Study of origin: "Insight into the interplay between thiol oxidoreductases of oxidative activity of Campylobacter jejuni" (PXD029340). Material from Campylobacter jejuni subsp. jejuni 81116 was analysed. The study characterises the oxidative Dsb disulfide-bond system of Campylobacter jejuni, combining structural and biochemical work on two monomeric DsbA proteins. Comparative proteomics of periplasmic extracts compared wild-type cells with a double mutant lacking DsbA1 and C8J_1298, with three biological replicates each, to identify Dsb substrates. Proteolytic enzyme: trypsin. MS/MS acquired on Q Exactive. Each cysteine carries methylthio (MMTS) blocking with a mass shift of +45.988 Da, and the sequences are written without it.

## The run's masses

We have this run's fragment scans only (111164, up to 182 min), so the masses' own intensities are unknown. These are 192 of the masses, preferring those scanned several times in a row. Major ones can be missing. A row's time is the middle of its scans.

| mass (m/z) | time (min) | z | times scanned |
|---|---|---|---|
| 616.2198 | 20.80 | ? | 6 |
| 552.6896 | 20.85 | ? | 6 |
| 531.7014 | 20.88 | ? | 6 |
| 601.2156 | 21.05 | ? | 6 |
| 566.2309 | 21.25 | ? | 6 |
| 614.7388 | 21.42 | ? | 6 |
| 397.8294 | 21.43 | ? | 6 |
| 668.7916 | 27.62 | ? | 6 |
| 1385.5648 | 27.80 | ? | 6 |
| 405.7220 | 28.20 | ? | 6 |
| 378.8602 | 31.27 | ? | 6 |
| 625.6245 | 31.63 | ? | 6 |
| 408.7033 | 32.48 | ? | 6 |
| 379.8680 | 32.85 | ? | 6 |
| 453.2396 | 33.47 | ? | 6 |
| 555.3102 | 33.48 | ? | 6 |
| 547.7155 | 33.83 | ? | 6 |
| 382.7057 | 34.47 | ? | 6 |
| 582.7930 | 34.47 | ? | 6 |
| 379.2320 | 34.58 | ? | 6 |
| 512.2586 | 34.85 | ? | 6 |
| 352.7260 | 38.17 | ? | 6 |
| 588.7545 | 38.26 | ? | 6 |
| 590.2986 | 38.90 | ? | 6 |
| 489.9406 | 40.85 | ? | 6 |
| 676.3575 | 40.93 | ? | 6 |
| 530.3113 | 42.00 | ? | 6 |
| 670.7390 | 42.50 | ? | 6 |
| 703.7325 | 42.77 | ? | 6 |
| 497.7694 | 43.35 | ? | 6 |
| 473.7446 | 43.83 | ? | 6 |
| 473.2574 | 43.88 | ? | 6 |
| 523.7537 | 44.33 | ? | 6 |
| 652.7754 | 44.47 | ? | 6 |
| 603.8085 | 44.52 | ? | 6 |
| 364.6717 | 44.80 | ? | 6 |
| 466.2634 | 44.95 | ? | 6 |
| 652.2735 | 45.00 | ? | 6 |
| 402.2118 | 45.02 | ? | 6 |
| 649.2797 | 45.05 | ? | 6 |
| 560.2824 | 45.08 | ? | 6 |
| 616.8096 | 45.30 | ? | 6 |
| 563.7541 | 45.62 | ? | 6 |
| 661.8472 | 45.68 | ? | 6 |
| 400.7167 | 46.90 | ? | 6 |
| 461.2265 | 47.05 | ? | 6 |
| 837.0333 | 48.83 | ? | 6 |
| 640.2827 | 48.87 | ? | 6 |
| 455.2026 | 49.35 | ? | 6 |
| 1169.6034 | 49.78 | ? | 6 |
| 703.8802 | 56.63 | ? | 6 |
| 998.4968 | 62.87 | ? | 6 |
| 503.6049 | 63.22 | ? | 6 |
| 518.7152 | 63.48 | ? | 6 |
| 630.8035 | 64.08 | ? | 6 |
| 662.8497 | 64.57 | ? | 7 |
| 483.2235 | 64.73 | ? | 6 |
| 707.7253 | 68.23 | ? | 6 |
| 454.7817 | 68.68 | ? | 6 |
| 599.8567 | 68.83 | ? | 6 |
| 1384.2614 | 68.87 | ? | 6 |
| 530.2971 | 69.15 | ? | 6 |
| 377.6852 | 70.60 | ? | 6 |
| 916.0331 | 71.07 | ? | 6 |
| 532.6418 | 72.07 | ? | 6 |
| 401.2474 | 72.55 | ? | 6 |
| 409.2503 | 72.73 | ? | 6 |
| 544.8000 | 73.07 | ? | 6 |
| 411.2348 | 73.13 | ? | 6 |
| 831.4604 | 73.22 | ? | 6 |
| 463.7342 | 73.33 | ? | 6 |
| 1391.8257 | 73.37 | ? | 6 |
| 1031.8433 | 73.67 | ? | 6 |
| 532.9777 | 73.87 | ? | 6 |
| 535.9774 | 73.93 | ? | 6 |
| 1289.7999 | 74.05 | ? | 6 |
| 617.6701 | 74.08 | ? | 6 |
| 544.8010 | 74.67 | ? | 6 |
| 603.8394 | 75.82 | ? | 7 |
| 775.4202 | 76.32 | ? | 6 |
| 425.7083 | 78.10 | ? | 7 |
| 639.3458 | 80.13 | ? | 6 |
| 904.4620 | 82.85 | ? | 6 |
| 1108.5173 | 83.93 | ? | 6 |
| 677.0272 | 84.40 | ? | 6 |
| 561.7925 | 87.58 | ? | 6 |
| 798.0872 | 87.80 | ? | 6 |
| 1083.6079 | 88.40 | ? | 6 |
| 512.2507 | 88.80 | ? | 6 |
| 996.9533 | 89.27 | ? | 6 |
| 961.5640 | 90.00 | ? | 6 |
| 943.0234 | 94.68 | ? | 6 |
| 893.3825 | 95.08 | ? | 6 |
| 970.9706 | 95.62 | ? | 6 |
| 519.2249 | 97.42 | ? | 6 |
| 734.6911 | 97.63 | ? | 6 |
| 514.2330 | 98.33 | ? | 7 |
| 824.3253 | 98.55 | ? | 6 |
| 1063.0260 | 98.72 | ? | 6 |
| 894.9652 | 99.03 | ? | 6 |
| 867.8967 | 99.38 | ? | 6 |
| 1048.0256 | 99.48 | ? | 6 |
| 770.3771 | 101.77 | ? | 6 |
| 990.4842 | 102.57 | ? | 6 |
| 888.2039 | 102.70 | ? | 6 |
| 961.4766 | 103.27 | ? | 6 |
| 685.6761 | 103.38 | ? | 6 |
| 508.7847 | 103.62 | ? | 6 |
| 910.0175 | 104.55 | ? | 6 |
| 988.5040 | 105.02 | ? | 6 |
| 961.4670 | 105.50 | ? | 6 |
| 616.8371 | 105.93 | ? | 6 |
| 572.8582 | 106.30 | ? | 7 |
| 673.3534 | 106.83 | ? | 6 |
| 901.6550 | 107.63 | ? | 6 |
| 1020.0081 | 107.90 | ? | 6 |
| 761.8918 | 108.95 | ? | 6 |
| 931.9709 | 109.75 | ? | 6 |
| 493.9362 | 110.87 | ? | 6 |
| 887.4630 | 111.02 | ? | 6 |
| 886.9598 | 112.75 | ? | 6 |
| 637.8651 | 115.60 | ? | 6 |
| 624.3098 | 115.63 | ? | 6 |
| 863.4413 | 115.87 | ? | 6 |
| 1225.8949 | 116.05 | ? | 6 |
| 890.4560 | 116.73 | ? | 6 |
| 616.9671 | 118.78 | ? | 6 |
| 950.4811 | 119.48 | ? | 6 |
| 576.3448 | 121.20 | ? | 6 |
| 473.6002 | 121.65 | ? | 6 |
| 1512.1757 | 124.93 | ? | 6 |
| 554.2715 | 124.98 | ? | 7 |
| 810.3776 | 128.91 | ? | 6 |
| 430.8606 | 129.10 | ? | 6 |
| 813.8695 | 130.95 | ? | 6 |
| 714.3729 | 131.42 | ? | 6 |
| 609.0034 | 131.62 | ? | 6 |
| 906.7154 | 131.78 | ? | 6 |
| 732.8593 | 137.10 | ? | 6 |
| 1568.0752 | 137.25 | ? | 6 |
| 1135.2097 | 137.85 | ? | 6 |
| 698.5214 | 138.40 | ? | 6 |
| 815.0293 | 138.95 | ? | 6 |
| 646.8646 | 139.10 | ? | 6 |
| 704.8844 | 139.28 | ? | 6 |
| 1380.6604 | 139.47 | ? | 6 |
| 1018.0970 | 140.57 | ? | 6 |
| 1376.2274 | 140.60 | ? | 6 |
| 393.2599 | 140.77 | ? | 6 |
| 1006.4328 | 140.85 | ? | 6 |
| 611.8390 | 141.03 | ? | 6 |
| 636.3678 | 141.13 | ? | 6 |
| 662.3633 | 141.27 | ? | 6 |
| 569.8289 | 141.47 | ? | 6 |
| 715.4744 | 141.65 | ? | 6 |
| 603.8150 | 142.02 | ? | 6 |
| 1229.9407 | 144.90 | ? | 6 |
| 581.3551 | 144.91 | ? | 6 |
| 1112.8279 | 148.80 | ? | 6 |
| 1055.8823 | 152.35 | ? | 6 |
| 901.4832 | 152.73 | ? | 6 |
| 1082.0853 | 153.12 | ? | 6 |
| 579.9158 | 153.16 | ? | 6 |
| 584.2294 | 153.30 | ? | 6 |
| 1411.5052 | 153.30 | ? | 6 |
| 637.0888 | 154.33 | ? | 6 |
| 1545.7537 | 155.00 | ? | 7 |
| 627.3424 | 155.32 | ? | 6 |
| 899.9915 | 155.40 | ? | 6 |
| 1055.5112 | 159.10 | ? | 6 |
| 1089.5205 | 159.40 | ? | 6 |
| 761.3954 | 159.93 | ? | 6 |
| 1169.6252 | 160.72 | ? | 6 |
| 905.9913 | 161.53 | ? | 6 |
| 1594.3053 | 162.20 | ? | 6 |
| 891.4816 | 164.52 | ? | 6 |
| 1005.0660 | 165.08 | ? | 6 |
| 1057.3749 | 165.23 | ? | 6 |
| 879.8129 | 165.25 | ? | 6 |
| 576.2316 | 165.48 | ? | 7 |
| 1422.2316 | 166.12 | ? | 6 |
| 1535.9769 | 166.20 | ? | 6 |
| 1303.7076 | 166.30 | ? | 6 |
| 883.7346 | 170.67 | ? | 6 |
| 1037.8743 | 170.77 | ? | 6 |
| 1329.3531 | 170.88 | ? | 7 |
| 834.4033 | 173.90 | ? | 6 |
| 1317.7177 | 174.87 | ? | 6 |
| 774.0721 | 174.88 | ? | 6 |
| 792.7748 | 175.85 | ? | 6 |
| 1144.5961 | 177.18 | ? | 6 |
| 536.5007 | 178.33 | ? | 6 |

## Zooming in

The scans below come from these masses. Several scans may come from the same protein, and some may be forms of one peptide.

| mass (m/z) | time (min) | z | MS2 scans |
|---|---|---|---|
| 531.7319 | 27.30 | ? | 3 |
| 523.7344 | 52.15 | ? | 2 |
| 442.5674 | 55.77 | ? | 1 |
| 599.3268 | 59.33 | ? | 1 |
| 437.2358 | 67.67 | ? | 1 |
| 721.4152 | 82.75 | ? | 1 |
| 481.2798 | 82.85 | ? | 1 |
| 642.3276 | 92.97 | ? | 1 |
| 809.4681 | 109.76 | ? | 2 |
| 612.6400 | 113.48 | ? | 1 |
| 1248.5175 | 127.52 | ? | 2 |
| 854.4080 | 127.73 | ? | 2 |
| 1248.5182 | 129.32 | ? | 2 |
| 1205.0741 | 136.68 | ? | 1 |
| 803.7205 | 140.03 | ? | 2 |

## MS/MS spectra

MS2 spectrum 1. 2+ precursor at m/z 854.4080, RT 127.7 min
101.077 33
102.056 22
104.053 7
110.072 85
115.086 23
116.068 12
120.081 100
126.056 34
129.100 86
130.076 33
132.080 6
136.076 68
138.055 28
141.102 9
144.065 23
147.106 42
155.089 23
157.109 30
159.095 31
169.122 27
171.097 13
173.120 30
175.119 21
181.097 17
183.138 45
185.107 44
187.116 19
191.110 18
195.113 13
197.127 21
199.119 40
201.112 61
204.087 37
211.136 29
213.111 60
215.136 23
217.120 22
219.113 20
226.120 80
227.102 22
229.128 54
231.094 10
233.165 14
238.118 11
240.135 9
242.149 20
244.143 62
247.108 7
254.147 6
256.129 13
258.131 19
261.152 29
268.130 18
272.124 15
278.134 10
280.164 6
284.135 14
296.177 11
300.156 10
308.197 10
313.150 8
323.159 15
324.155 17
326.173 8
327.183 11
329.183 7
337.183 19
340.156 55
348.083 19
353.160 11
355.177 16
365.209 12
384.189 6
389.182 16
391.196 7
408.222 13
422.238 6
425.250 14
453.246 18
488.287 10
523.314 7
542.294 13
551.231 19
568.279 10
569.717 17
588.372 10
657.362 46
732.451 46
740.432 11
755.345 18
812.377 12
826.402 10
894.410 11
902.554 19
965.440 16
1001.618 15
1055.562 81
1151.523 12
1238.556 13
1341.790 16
Top hit: EVLQSWANADWFNK (medium, 65%)
Marked peaks:
m/z 102.056: a1
m/z 120.081: immonium F
m/z 159.095: immonium W
m/z 261.152: y2
m/z 391.196: y3-NH3
m/z 408.222: y3
m/z 894.410: y7
m/z 965.440: y8
m/z 1151.523: y9
m/z 1238.556: y10

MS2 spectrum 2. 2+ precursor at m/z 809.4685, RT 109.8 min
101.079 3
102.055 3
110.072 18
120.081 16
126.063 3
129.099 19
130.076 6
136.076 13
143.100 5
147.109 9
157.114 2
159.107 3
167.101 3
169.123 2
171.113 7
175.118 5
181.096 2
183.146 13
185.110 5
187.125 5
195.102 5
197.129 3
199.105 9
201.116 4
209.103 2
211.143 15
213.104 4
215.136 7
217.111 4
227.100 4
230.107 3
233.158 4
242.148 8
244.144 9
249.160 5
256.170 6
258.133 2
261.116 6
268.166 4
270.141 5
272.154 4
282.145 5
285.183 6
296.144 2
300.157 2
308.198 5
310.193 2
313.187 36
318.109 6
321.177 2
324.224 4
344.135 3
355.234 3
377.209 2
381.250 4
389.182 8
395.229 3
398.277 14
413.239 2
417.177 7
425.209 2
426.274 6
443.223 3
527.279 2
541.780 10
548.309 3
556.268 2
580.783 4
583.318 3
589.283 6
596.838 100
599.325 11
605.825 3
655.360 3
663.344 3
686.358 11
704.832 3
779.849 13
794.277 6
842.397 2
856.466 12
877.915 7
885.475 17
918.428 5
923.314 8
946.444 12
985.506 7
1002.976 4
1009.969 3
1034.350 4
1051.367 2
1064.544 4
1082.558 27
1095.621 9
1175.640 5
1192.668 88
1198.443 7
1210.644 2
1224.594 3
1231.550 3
Top hit: AALGIPPLPLNANQTK (fairly high, 90%)
Marked peaks:
m/z 242.148: int ALG
m/z 256.170: b3
m/z 268.166: int GIP
m/z 308.198: int IPP
m/z 313.187: b4
m/z 355.234: int ALGI
m/z 381.250: int LGIP
m/z 398.277: a5
m/z 426.274: b5
m/z 548.309: y10++
m/z 596.838: y11++
m/z 885.475: y8
m/z 1095.621: y10
m/z 1175.640: y11-NH3
m/z 1192.668: y11

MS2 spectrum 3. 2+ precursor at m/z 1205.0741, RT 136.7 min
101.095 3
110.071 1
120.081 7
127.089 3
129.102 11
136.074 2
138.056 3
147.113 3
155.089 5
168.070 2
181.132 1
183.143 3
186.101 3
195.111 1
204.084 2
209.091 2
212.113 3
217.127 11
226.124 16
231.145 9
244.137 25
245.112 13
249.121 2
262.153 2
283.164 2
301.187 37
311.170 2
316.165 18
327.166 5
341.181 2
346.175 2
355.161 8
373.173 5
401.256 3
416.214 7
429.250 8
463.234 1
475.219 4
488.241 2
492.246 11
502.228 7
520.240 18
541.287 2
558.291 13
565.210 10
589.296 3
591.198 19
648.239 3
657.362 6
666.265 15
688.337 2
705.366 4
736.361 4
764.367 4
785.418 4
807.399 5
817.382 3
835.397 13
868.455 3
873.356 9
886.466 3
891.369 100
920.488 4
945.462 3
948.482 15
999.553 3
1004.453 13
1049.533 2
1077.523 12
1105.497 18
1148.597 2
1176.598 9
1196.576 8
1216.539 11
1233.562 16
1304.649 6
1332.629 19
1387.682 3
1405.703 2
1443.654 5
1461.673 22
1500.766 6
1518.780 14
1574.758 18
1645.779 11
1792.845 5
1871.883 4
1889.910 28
Top hit: KDEFPFALEVQTLPQTCDGPK (high, 99%)
Marked peaks:
m/z 120.081: immonium F
m/z 129.102: y1-H2O
m/z 147.113: y1
m/z 301.187: y3
m/z 316.165: int PFA
m/z 327.166: int PQT
m/z 355.161: b3-H2O
m/z 373.173: b3
m/z 416.214: y4
m/z 429.250: int PFAL
m/z 463.234: int FPFA
m/z 492.246: a4
m/z 502.228: b4-H2O
m/z 520.240: b4
m/z 558.291: int PFALE
m/z 565.210: y5
m/z 648.239: y6-H2O
m/z 657.362: int PFALEV
m/z 666.265: y6
m/z 736.361: a6
m/z 764.367: b6
m/z 807.399: a7
m/z 817.382: b7-H2O
m/z 835.397: b7
m/z 873.356: y8-H2O
m/z 891.369: y8
m/z 920.488: a8
m/z 945.462: y17++
m/z 948.482: b8
m/z 1004.453: y9
m/z 1049.533: a9
m/z 1077.523: b9
m/z 1105.497: y10
m/z 1148.597: a10
m/z 1176.598: b10
m/z 1196.576: precursor-NH3++
m/z 1216.539: y11-NH3
m/z 1233.562: y11
m/z 1304.649: b11
m/z 1332.629: y12
m/z 1387.682: b12-H2O
m/z 1405.703: b12
m/z 1443.654: y13-H2O
m/z 1461.673: y13
m/z 1500.766: b13-H2O
m/z 1518.780: b13
m/z 1574.758: y14
m/z 1645.779: y15
m/z 1792.845: y16
m/z 1871.883: y17-H2O
m/z 1889.910: y17

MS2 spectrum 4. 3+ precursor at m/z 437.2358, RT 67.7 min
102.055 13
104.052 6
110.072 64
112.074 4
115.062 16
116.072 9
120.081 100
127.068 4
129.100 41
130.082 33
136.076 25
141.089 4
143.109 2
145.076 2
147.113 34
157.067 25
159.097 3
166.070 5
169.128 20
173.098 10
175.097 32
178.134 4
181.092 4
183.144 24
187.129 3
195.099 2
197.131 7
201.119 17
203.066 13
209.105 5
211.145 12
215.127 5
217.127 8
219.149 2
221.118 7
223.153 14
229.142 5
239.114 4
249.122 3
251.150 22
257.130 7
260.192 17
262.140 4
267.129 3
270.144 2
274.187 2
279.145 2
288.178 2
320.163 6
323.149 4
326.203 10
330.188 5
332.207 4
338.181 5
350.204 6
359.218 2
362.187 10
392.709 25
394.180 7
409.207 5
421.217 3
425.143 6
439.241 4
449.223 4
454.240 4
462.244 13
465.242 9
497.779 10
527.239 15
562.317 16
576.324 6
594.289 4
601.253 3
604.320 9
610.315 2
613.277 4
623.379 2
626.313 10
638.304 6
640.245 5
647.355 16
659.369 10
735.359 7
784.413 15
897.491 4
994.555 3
Top hit: SDIPLHANAMLK (high, 99%)
Marked peaks:
m/z 104.052: immonium M
m/z 110.072: immonium H
m/z 147.113: y1
m/z 203.066: b2
m/z 260.192: y2
m/z 392.709: y7++
m/z 394.180: int HANA
m/z 497.779: y9++
m/z 576.324: y5
m/z 604.320: int PLHANA
m/z 647.355: y6
m/z 784.413: y7
m/z 897.491: y8
m/z 994.555: y9

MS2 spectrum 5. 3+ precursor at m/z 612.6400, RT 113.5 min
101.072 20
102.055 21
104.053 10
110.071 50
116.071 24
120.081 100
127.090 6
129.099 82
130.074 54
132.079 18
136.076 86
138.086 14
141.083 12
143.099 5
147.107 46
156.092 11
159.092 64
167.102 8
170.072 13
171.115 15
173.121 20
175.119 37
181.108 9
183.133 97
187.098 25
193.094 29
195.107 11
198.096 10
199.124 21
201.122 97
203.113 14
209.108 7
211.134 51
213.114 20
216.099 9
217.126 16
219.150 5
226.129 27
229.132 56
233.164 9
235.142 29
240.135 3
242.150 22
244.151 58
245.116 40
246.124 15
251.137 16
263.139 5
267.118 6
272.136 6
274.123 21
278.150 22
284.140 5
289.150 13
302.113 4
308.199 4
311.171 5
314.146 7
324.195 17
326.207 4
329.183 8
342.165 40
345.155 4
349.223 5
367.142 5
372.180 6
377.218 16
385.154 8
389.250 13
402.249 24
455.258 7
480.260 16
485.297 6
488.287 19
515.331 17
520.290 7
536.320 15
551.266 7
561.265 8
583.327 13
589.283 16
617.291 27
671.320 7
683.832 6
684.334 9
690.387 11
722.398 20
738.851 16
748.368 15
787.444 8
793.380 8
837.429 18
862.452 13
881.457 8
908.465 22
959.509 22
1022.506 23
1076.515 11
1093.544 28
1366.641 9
Top hit: EVLQSWANADWFNKK (high, 99%)
Marked peaks:
m/z 101.072: immonium Q
m/z 102.055: a1
m/z 120.081: immonium F
m/z 159.092: immonium W
m/z 201.122: a2
m/z 311.171: int LQS-H2O
m/z 324.195: b3-H2O
m/z 329.183: int LQS
m/z 345.155: int SWA
m/z 389.250: y3
m/z 536.320: y4
m/z 683.832: y11++
m/z 684.334: y11++ isotope
m/z 722.398: y5
m/z 738.851: y12-H2O++
m/z 837.429: y6
m/z 908.465: y7
m/z 1022.506: y8
m/z 1076.515: y9-NH3
m/z 1093.544: y9

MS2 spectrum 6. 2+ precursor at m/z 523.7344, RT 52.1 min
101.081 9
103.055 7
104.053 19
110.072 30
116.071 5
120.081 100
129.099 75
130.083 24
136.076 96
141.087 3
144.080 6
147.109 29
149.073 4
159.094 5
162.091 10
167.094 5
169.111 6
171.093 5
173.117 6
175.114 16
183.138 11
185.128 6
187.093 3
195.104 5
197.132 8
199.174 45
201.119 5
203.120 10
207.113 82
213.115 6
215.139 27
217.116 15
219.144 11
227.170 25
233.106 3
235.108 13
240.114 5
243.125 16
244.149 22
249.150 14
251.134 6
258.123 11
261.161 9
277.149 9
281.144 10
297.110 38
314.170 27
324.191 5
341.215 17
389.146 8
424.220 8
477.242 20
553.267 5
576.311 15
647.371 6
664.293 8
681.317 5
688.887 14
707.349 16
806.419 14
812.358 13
Top hit: SFMQEYNK (high, 99%)
Marked peaks:
m/z 104.053: immonium M
m/z 120.081: immonium F
m/z 136.076: immonium Y
m/z 207.113: a2
m/z 235.108: b2
m/z 261.161: y2
m/z 389.146: int MQE
m/z 424.220: y3
m/z 553.267: y4
m/z 664.293: y5-NH3
m/z 681.317: y5
m/z 812.358: y6

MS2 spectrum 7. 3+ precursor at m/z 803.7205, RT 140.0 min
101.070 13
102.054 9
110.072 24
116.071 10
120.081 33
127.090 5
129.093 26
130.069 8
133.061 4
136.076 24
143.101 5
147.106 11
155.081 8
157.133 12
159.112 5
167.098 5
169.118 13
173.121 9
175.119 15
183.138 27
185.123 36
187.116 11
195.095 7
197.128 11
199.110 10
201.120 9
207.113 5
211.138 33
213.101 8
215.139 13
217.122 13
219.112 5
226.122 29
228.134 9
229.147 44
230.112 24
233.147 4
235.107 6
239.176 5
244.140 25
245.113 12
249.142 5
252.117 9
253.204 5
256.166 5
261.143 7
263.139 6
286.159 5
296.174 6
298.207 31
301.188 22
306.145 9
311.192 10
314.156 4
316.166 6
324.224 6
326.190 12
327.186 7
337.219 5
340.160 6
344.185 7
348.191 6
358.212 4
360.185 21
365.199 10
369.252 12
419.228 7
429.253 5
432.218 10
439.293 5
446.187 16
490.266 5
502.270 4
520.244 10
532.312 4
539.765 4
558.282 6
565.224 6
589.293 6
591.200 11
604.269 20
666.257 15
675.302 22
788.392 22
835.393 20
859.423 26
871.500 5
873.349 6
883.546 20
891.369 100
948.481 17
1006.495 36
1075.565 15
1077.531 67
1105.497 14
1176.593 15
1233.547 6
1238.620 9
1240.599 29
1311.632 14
The same neutral mass as scan 3, at another charge, but 3 min later. Recurring here: scan 3's b8, b9, b10, y3, y6, y8, y10 and y11.
Top hit: KDEFPFALEVQTLPQTCDGPK (fairly high, 90%)
Marked peaks:
m/z 101.070: immonium Q
m/z 102.054: immonium E
m/z 120.081: immonium F
m/z 226.122: b2-H2O
m/z 301.188: y3
m/z 316.166: int PFA
m/z 429.253: int PFAL
m/z 446.187: y8++
m/z 520.244: b4
m/z 666.257: y6
m/z 835.393: b7
m/z 873.349: y8-H2O
m/z 891.369: y8
m/z 948.481: b8
m/z 1077.531: b9
m/z 1105.497: y10
m/z 1176.593: b10
m/z 1233.547: y11

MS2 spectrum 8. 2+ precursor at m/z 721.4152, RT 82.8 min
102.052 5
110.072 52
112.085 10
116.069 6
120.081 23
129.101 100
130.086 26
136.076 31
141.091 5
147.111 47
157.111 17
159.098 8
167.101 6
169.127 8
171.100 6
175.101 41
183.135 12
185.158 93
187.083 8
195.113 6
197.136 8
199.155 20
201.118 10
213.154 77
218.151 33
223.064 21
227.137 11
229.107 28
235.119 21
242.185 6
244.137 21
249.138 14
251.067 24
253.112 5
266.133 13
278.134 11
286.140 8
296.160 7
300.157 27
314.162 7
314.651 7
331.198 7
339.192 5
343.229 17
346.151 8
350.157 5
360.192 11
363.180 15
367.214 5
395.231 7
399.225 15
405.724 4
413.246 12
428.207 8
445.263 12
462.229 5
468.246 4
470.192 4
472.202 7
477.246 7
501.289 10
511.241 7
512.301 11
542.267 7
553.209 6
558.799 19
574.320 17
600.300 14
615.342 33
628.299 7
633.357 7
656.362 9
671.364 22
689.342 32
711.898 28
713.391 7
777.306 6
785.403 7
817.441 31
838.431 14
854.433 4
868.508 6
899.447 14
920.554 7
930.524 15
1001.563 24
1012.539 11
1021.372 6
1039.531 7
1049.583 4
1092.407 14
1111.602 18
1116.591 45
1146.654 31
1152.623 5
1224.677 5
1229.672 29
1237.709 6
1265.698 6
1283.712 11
Top hit: VLIDALKDENIAK (high, 99%)
Marked peaks:
m/z 129.101: y1-H2O
m/z 130.086: y1-NH3
m/z 147.111: y1
m/z 218.151: y2
m/z 300.157: int IDA
m/z 472.202: int DENI
m/z 501.289: y9++
m/z 512.301: b5
m/z 558.799: y10++
m/z 574.320: y5
m/z 615.342: y11++
m/z 689.342: y6
m/z 817.441: y7
m/z 868.508: b8
m/z 930.524: y8
m/z 1001.563: y9
m/z 1111.602: b10
m/z 1116.591: y10
m/z 1224.677: b11
m/z 1229.672: y11
Another precursor seems to contribute: RHPEYAVSVLLR [z=2] - y8 920.554, b9 1039.531, y10 1146.654, b10 1152.623, b11 1265.698, y11 1283.712

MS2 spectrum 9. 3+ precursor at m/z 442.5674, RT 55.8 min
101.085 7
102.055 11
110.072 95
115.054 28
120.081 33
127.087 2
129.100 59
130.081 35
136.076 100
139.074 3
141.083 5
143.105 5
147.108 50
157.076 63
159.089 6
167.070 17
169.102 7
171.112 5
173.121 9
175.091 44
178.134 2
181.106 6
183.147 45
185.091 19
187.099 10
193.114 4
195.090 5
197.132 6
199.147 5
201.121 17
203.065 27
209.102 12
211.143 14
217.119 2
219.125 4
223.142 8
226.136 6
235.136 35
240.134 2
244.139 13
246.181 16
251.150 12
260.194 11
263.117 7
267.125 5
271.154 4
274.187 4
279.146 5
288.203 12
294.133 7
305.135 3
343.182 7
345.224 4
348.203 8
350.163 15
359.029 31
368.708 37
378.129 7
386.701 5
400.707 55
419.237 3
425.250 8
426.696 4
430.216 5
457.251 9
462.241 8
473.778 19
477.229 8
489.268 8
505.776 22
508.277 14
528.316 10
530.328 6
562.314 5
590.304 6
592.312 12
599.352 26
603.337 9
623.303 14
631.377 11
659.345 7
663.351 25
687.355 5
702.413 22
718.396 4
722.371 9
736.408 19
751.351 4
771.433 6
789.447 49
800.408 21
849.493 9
Relative to scan 4, the neutral mass is about 15.99 Da heavier. Shared peaks include scan 4's b2 and y2. Moved by the same mass, divided by the ion's charge: scan 4's y5 to 592.312, y7 to 800.408, y7++ to 400.707, y9++ to 505.776.
Top hit: SDIPLHANAM[+15.9949]LK (high, 99%)
Marked peaks:
m/z 110.072: immonium H
m/z 203.065: b2
m/z 260.194: y2
m/z 348.203: int PLH
m/z 368.708: y7-CH4SO++
m/z 400.707: y7++
m/z 419.237: int PLHA
m/z 425.250: y8-CH4SO++
m/z 457.251: y8++
m/z 473.778: y9-CH4SO++
m/z 505.776: y9++
m/z 508.277: b5-H2O
m/z 528.316: y5-CH4SO
m/z 562.314: y10++
m/z 590.304: b11++
m/z 592.312: y5
m/z 599.352: y6-CH4SO
m/z 663.351: b6
m/z 736.408: y7-CH4SO
m/z 800.408: y7
m/z 849.493: y8-CH4SO

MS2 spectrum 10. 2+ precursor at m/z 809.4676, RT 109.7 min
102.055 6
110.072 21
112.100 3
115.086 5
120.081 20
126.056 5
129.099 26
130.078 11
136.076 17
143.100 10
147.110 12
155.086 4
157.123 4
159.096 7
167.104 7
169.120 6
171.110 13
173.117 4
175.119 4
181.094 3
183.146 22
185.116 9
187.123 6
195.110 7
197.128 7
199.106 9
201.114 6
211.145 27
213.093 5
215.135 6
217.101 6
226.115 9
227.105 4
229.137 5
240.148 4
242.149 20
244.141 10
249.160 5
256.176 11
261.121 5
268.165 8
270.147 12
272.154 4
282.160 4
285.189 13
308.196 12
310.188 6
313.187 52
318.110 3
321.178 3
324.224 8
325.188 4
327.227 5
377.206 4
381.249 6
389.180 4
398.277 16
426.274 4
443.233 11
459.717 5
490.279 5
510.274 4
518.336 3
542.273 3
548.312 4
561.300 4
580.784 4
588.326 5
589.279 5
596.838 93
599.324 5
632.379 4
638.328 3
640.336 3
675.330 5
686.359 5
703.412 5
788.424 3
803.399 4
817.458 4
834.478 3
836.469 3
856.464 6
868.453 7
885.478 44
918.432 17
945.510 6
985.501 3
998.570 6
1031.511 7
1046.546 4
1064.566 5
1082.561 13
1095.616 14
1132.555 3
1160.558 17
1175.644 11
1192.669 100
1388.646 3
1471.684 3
The same precursor as scan 2 and at about the same time. Recurring here: scan 2's b4, b5, y8, y10, y10++, y11 and y11++.
Top hit: AALGIPPLPLNANQTK (high, 99%)
Marked peaks:
m/z 115.086: a2
m/z 242.149: int ALG
m/z 268.165: int GIP
m/z 308.196: int IPP
m/z 313.187: b4
m/z 325.188: int PLN
m/z 381.249: int LGIP
m/z 398.277: a5
m/z 426.274: b5
m/z 518.336: int PPLPL
m/z 548.312: y10++
m/z 561.300: y5
m/z 588.326: y11-NH3++
m/z 596.838: y11++
m/z 632.379: int PPLPLN
m/z 638.328: int PLNANQ
m/z 788.424: y7
m/z 868.453: y8-NH3
m/z 885.478: y8
m/z 998.570: y9
m/z 1095.616: y10
m/z 1175.644: y11-NH3
m/z 1192.669: y11

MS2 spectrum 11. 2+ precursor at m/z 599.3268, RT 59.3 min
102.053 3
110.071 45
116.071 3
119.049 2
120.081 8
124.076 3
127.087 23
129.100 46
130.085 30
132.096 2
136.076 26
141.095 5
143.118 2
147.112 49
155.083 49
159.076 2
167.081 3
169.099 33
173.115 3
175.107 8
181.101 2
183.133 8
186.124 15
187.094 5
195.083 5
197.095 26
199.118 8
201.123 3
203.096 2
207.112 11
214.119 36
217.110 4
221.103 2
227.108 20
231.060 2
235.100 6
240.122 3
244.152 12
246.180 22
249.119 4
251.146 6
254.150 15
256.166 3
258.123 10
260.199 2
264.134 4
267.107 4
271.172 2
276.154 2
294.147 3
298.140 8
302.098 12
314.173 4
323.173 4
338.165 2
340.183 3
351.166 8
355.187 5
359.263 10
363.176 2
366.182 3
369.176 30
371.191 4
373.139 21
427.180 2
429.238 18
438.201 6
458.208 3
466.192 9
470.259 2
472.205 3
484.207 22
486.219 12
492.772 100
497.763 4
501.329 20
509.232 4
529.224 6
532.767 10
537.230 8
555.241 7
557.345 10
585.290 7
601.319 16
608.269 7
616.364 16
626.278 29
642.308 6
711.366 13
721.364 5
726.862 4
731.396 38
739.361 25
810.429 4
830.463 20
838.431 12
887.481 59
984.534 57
Top hit: VNPGVDDAALVK (high, 99%)
Marked peaks:
m/z 130.085: y1-NH3
m/z 147.112: y1
m/z 186.124: a2
m/z 197.095: b2-NH3
m/z 214.119: b2
m/z 246.180: y2
m/z 254.150: int PGV
m/z 256.166: int AAL
m/z 294.147: b3-NH3
m/z 302.098: int DDA
m/z 351.166: b4-NH3
m/z 359.263: y3
m/z 369.176: int PGVD
m/z 371.191: int DAAL
m/z 492.772: y10++
m/z 555.241: int PGVDDA
m/z 616.364: y6
m/z 731.396: y7
m/z 830.463: y8
m/z 887.481: y9
m/z 984.534: y10

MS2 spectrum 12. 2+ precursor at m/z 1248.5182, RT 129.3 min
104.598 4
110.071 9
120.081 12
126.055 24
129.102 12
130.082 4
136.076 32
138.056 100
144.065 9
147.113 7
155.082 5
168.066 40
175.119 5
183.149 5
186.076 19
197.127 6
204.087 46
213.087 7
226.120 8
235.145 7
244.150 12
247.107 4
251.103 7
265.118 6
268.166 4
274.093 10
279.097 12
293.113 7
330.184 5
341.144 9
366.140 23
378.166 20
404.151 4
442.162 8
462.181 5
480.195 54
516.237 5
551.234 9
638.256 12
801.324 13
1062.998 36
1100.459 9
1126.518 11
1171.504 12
Top hit: VYDYYETDEFAVAEYSAPCSK (fairly high, 90%)
Marked peaks:
m/z 120.081: immonium F
m/z 129.102: y1-H2O
m/z 136.076: immonium Y
m/z 147.113: y1
m/z 235.145: a2
m/z 378.166: b3
m/z 442.162: int YDY
m/z 462.181: y4-H2O
m/z 480.195: y4
m/z 551.234: y5
m/z 638.256: y6
m/z 801.324: y7
m/z 1100.459: y10
m/z 1171.504: y11

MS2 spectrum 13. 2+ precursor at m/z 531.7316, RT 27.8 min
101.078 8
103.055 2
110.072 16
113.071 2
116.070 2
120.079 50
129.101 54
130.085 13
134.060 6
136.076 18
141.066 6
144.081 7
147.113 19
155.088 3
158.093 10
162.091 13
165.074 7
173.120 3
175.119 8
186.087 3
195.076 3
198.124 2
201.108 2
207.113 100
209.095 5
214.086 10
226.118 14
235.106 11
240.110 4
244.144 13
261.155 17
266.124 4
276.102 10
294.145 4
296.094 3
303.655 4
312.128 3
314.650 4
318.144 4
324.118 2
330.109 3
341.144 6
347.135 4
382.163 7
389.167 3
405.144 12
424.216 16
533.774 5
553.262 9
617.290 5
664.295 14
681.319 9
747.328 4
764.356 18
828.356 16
Relative to scan 6, this peptide measures about 15.99 Da heavier. Recurring here: that scan's b2, y2, y3, y4 and y5. Moved by the same mass: scan 6's y6 to 828.356.
Top hit: SFM[+15.9949]QEYNK (high, 99%)
Marked peaks:
m/z 120.079: immonium F
m/z 129.101: y1-H2O
m/z 130.085: y1-NH3
m/z 136.076: immonium Y
m/z 147.113: y1
m/z 207.113: a2
m/z 235.106: b2
m/z 261.155: y2
m/z 276.102: int M[+15.9949]Q
m/z 318.144: b3-CH4SO
m/z 405.144: int M[+15.9949]QE
m/z 424.216: y3
m/z 553.262: y4
m/z 664.295: y5-NH3
m/z 681.319: y5
m/z 764.356: y6-CH4SO
m/z 828.356: y6

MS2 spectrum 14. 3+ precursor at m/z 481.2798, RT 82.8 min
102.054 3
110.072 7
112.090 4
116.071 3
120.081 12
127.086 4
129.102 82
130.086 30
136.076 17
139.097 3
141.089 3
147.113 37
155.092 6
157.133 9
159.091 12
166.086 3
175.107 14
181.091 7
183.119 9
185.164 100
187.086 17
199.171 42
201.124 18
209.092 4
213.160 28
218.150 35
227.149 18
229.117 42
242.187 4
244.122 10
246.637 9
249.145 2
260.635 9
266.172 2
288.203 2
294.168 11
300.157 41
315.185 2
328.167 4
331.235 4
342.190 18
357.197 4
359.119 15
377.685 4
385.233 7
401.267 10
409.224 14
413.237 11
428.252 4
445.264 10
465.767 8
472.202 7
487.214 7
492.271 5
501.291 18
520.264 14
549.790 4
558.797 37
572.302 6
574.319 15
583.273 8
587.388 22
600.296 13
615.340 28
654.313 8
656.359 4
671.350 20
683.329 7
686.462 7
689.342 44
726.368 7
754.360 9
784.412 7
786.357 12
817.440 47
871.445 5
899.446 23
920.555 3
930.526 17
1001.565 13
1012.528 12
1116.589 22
The same neutral mass as scan 8, at another charge and at about the same time. The peaks in common include that scan's y5, y6, y7, y8, y9, y10, y10++ and y11++.
Top hit: VLIDALKDENIAK (high, 99%)
Marked peaks:
m/z 102.054: immonium E
m/z 129.102: y1-H2O
m/z 130.086: y1-NH3
m/z 147.113: y1
m/z 185.164: a2
m/z 201.124: y2-NH3
m/z 213.160: b2
m/z 218.150: y2
m/z 229.117: int ID
m/z 242.187: int LK
m/z 300.157: int IDA
m/z 331.235: y3
m/z 359.119: int DEN
m/z 409.224: y7++
m/z 413.237: int LIDA
m/z 428.252: y4-NH3
m/z 465.767: y8++
m/z 472.202: int DENI
m/z 487.214: int KDEN
m/z 549.790: y10-H2O++
m/z 558.797: y10++
m/z 574.319: y5
m/z 615.340: y11++
m/z 689.342: y6
m/z 817.440: y7
m/z 930.526: y8
m/z 1001.565: y9
m/z 1116.589: y10
Another precursor seems to contribute: RHPEYAVSVLLR [z=3] - y2 288.203, b2 294.168, b4 520.264, y5 587.388, b5 683.329, b6 754.360, y8 920.555

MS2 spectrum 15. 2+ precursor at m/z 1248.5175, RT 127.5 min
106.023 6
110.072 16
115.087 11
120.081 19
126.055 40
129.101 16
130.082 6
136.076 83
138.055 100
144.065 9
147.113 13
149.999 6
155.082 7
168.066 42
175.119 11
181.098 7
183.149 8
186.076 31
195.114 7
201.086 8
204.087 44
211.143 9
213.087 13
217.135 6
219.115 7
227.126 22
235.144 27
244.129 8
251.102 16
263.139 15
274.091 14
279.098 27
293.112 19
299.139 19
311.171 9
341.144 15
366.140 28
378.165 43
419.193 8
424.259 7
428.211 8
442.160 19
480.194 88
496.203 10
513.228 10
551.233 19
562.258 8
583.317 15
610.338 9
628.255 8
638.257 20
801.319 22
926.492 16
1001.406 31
The same precursor as scan 12, but 2 min earlier. Recurring here: scan 12's b3, y1, y4, y5, y6 and y7.
Top hit: VYDYYETDEFAVAEYSAPCSK (fairly high, 90%)
Marked peaks:
m/z 120.081: immonium F
m/z 129.101: y1-H2O
m/z 136.076: immonium Y
m/z 147.113: y1
m/z 235.144: a2
m/z 263.139: b2
m/z 378.165: b3
m/z 419.193: int YSAP
m/z 442.160: int YDY
m/z 480.194: y4
m/z 551.233: y5
m/z 638.257: y6
m/z 801.319: y7
m/z 1001.406: y9

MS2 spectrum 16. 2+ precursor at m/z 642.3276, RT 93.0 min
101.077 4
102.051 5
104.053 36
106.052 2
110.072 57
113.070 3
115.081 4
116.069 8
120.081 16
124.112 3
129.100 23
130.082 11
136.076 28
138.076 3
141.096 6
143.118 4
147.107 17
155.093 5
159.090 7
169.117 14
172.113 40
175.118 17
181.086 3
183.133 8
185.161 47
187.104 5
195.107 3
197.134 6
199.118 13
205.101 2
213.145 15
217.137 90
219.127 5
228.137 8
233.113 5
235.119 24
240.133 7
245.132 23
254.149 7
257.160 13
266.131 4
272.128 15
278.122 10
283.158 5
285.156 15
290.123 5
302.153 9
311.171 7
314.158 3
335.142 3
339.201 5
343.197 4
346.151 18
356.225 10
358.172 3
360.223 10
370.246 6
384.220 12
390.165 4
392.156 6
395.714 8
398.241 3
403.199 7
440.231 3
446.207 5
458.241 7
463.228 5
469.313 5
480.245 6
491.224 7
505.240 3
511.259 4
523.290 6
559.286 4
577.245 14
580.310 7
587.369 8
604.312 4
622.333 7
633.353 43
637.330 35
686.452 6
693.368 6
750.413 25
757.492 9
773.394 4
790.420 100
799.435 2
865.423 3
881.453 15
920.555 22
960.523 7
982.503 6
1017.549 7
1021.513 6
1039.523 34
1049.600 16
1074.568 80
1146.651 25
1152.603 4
Top hit: MLGTMLGGYNVK (high, 99%)
Marked peaks:
m/z 104.053: immonium M
m/z 136.076: immonium Y
m/z 217.137: a2
m/z 245.132: b2
m/z 302.153: b3
m/z 343.197: y3-NH3
m/z 360.223: y3
m/z 392.156: int GGYN
m/z 403.199: b4
m/z 511.259: y10-H2O++
m/z 523.290: y4
m/z 580.310: y5
m/z 637.330: y6
m/z 750.413: y7
m/z 881.453: y8
m/z 982.503: y9
m/z 1021.513: y10-H2O
m/z 1039.523: y10
m/z 1152.603: y11

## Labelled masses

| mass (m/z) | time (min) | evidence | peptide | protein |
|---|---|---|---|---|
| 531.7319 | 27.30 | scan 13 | SFM[+15.9949]QEYNK | Aconitate hydratase B (A0A5Z1QJE2) |
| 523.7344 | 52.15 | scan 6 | SFMQEYNK | Aconitate hydratase B (A0A5Z1QJE2) |
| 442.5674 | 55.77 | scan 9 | SDIPLHANAM[+15.9949]LK | Aconitate hydratase B (A0A5Z1QJE2) |
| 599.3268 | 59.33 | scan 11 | VNPGVDDAALVK | Aconitate hydratase B (A0A5Z1QJE2) |
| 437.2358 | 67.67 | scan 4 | SDIPLHANAMLK | Aconitate hydratase B (A0A5Z1QJE2) |
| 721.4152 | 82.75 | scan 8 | VLIDALKDENIAK | Aconitate hydratase B (A0A5Z1QJE2) |
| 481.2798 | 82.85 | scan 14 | VLIDALKDENIAK | Aconitate hydratase B (A0A5Z1QJE2) |
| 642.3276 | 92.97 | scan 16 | MLGTMLGGYNVK | Aconitate hydratase B (A0A5Z1QJE2) |
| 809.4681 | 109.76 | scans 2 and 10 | AALGIPPLPLNANQTK | Aconitate hydratase B (A0A5Z1QJE2) |
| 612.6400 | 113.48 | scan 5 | EVLQSWANADWFNKK | Aconitate hydratase B (A0A5Z1QJE2) |
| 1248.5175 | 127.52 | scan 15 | VYDYYETDEFAVAEYSAPCSK | A2M of Bos taurus, a contaminant |
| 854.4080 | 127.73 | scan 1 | EVLQSWANADWFNK (uncertain) | Aconitate hydratase B (A0A5Z1QJE2), if the peptide is right |
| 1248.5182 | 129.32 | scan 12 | VYDYYETDEFAVAEYSAPCSK | A2M of Bos taurus, a contaminant |
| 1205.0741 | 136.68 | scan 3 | KDEFPFALEVQTLPQTCDGPK | A2M of Bos taurus, a contaminant |
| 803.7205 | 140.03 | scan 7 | KDEFPFALEVQTLPQTCDGPK | A2M of Bos taurus, a contaminant |

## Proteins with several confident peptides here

- Scans 2, 4, 5, 6, 8, 9, 10, 11, 13, 14 and 16: 7 peptides of Aconitate hydratase B (FBF98_05940, A0A5Z1QJE2). These scans cover residues 2-9, 15-30, 52-63, 88-112, 143-157 and 190-201 of its 848 residues. Scan 1 may belong here too.
- Scans 3, 7, 12 and 15: 2 peptides of Alpha-2-macroglobulin (A2M, Q7SIH1, Bos taurus), a common contaminant. These scans cover residues 1373-1393 and 1485-1505 of its 1510 residues.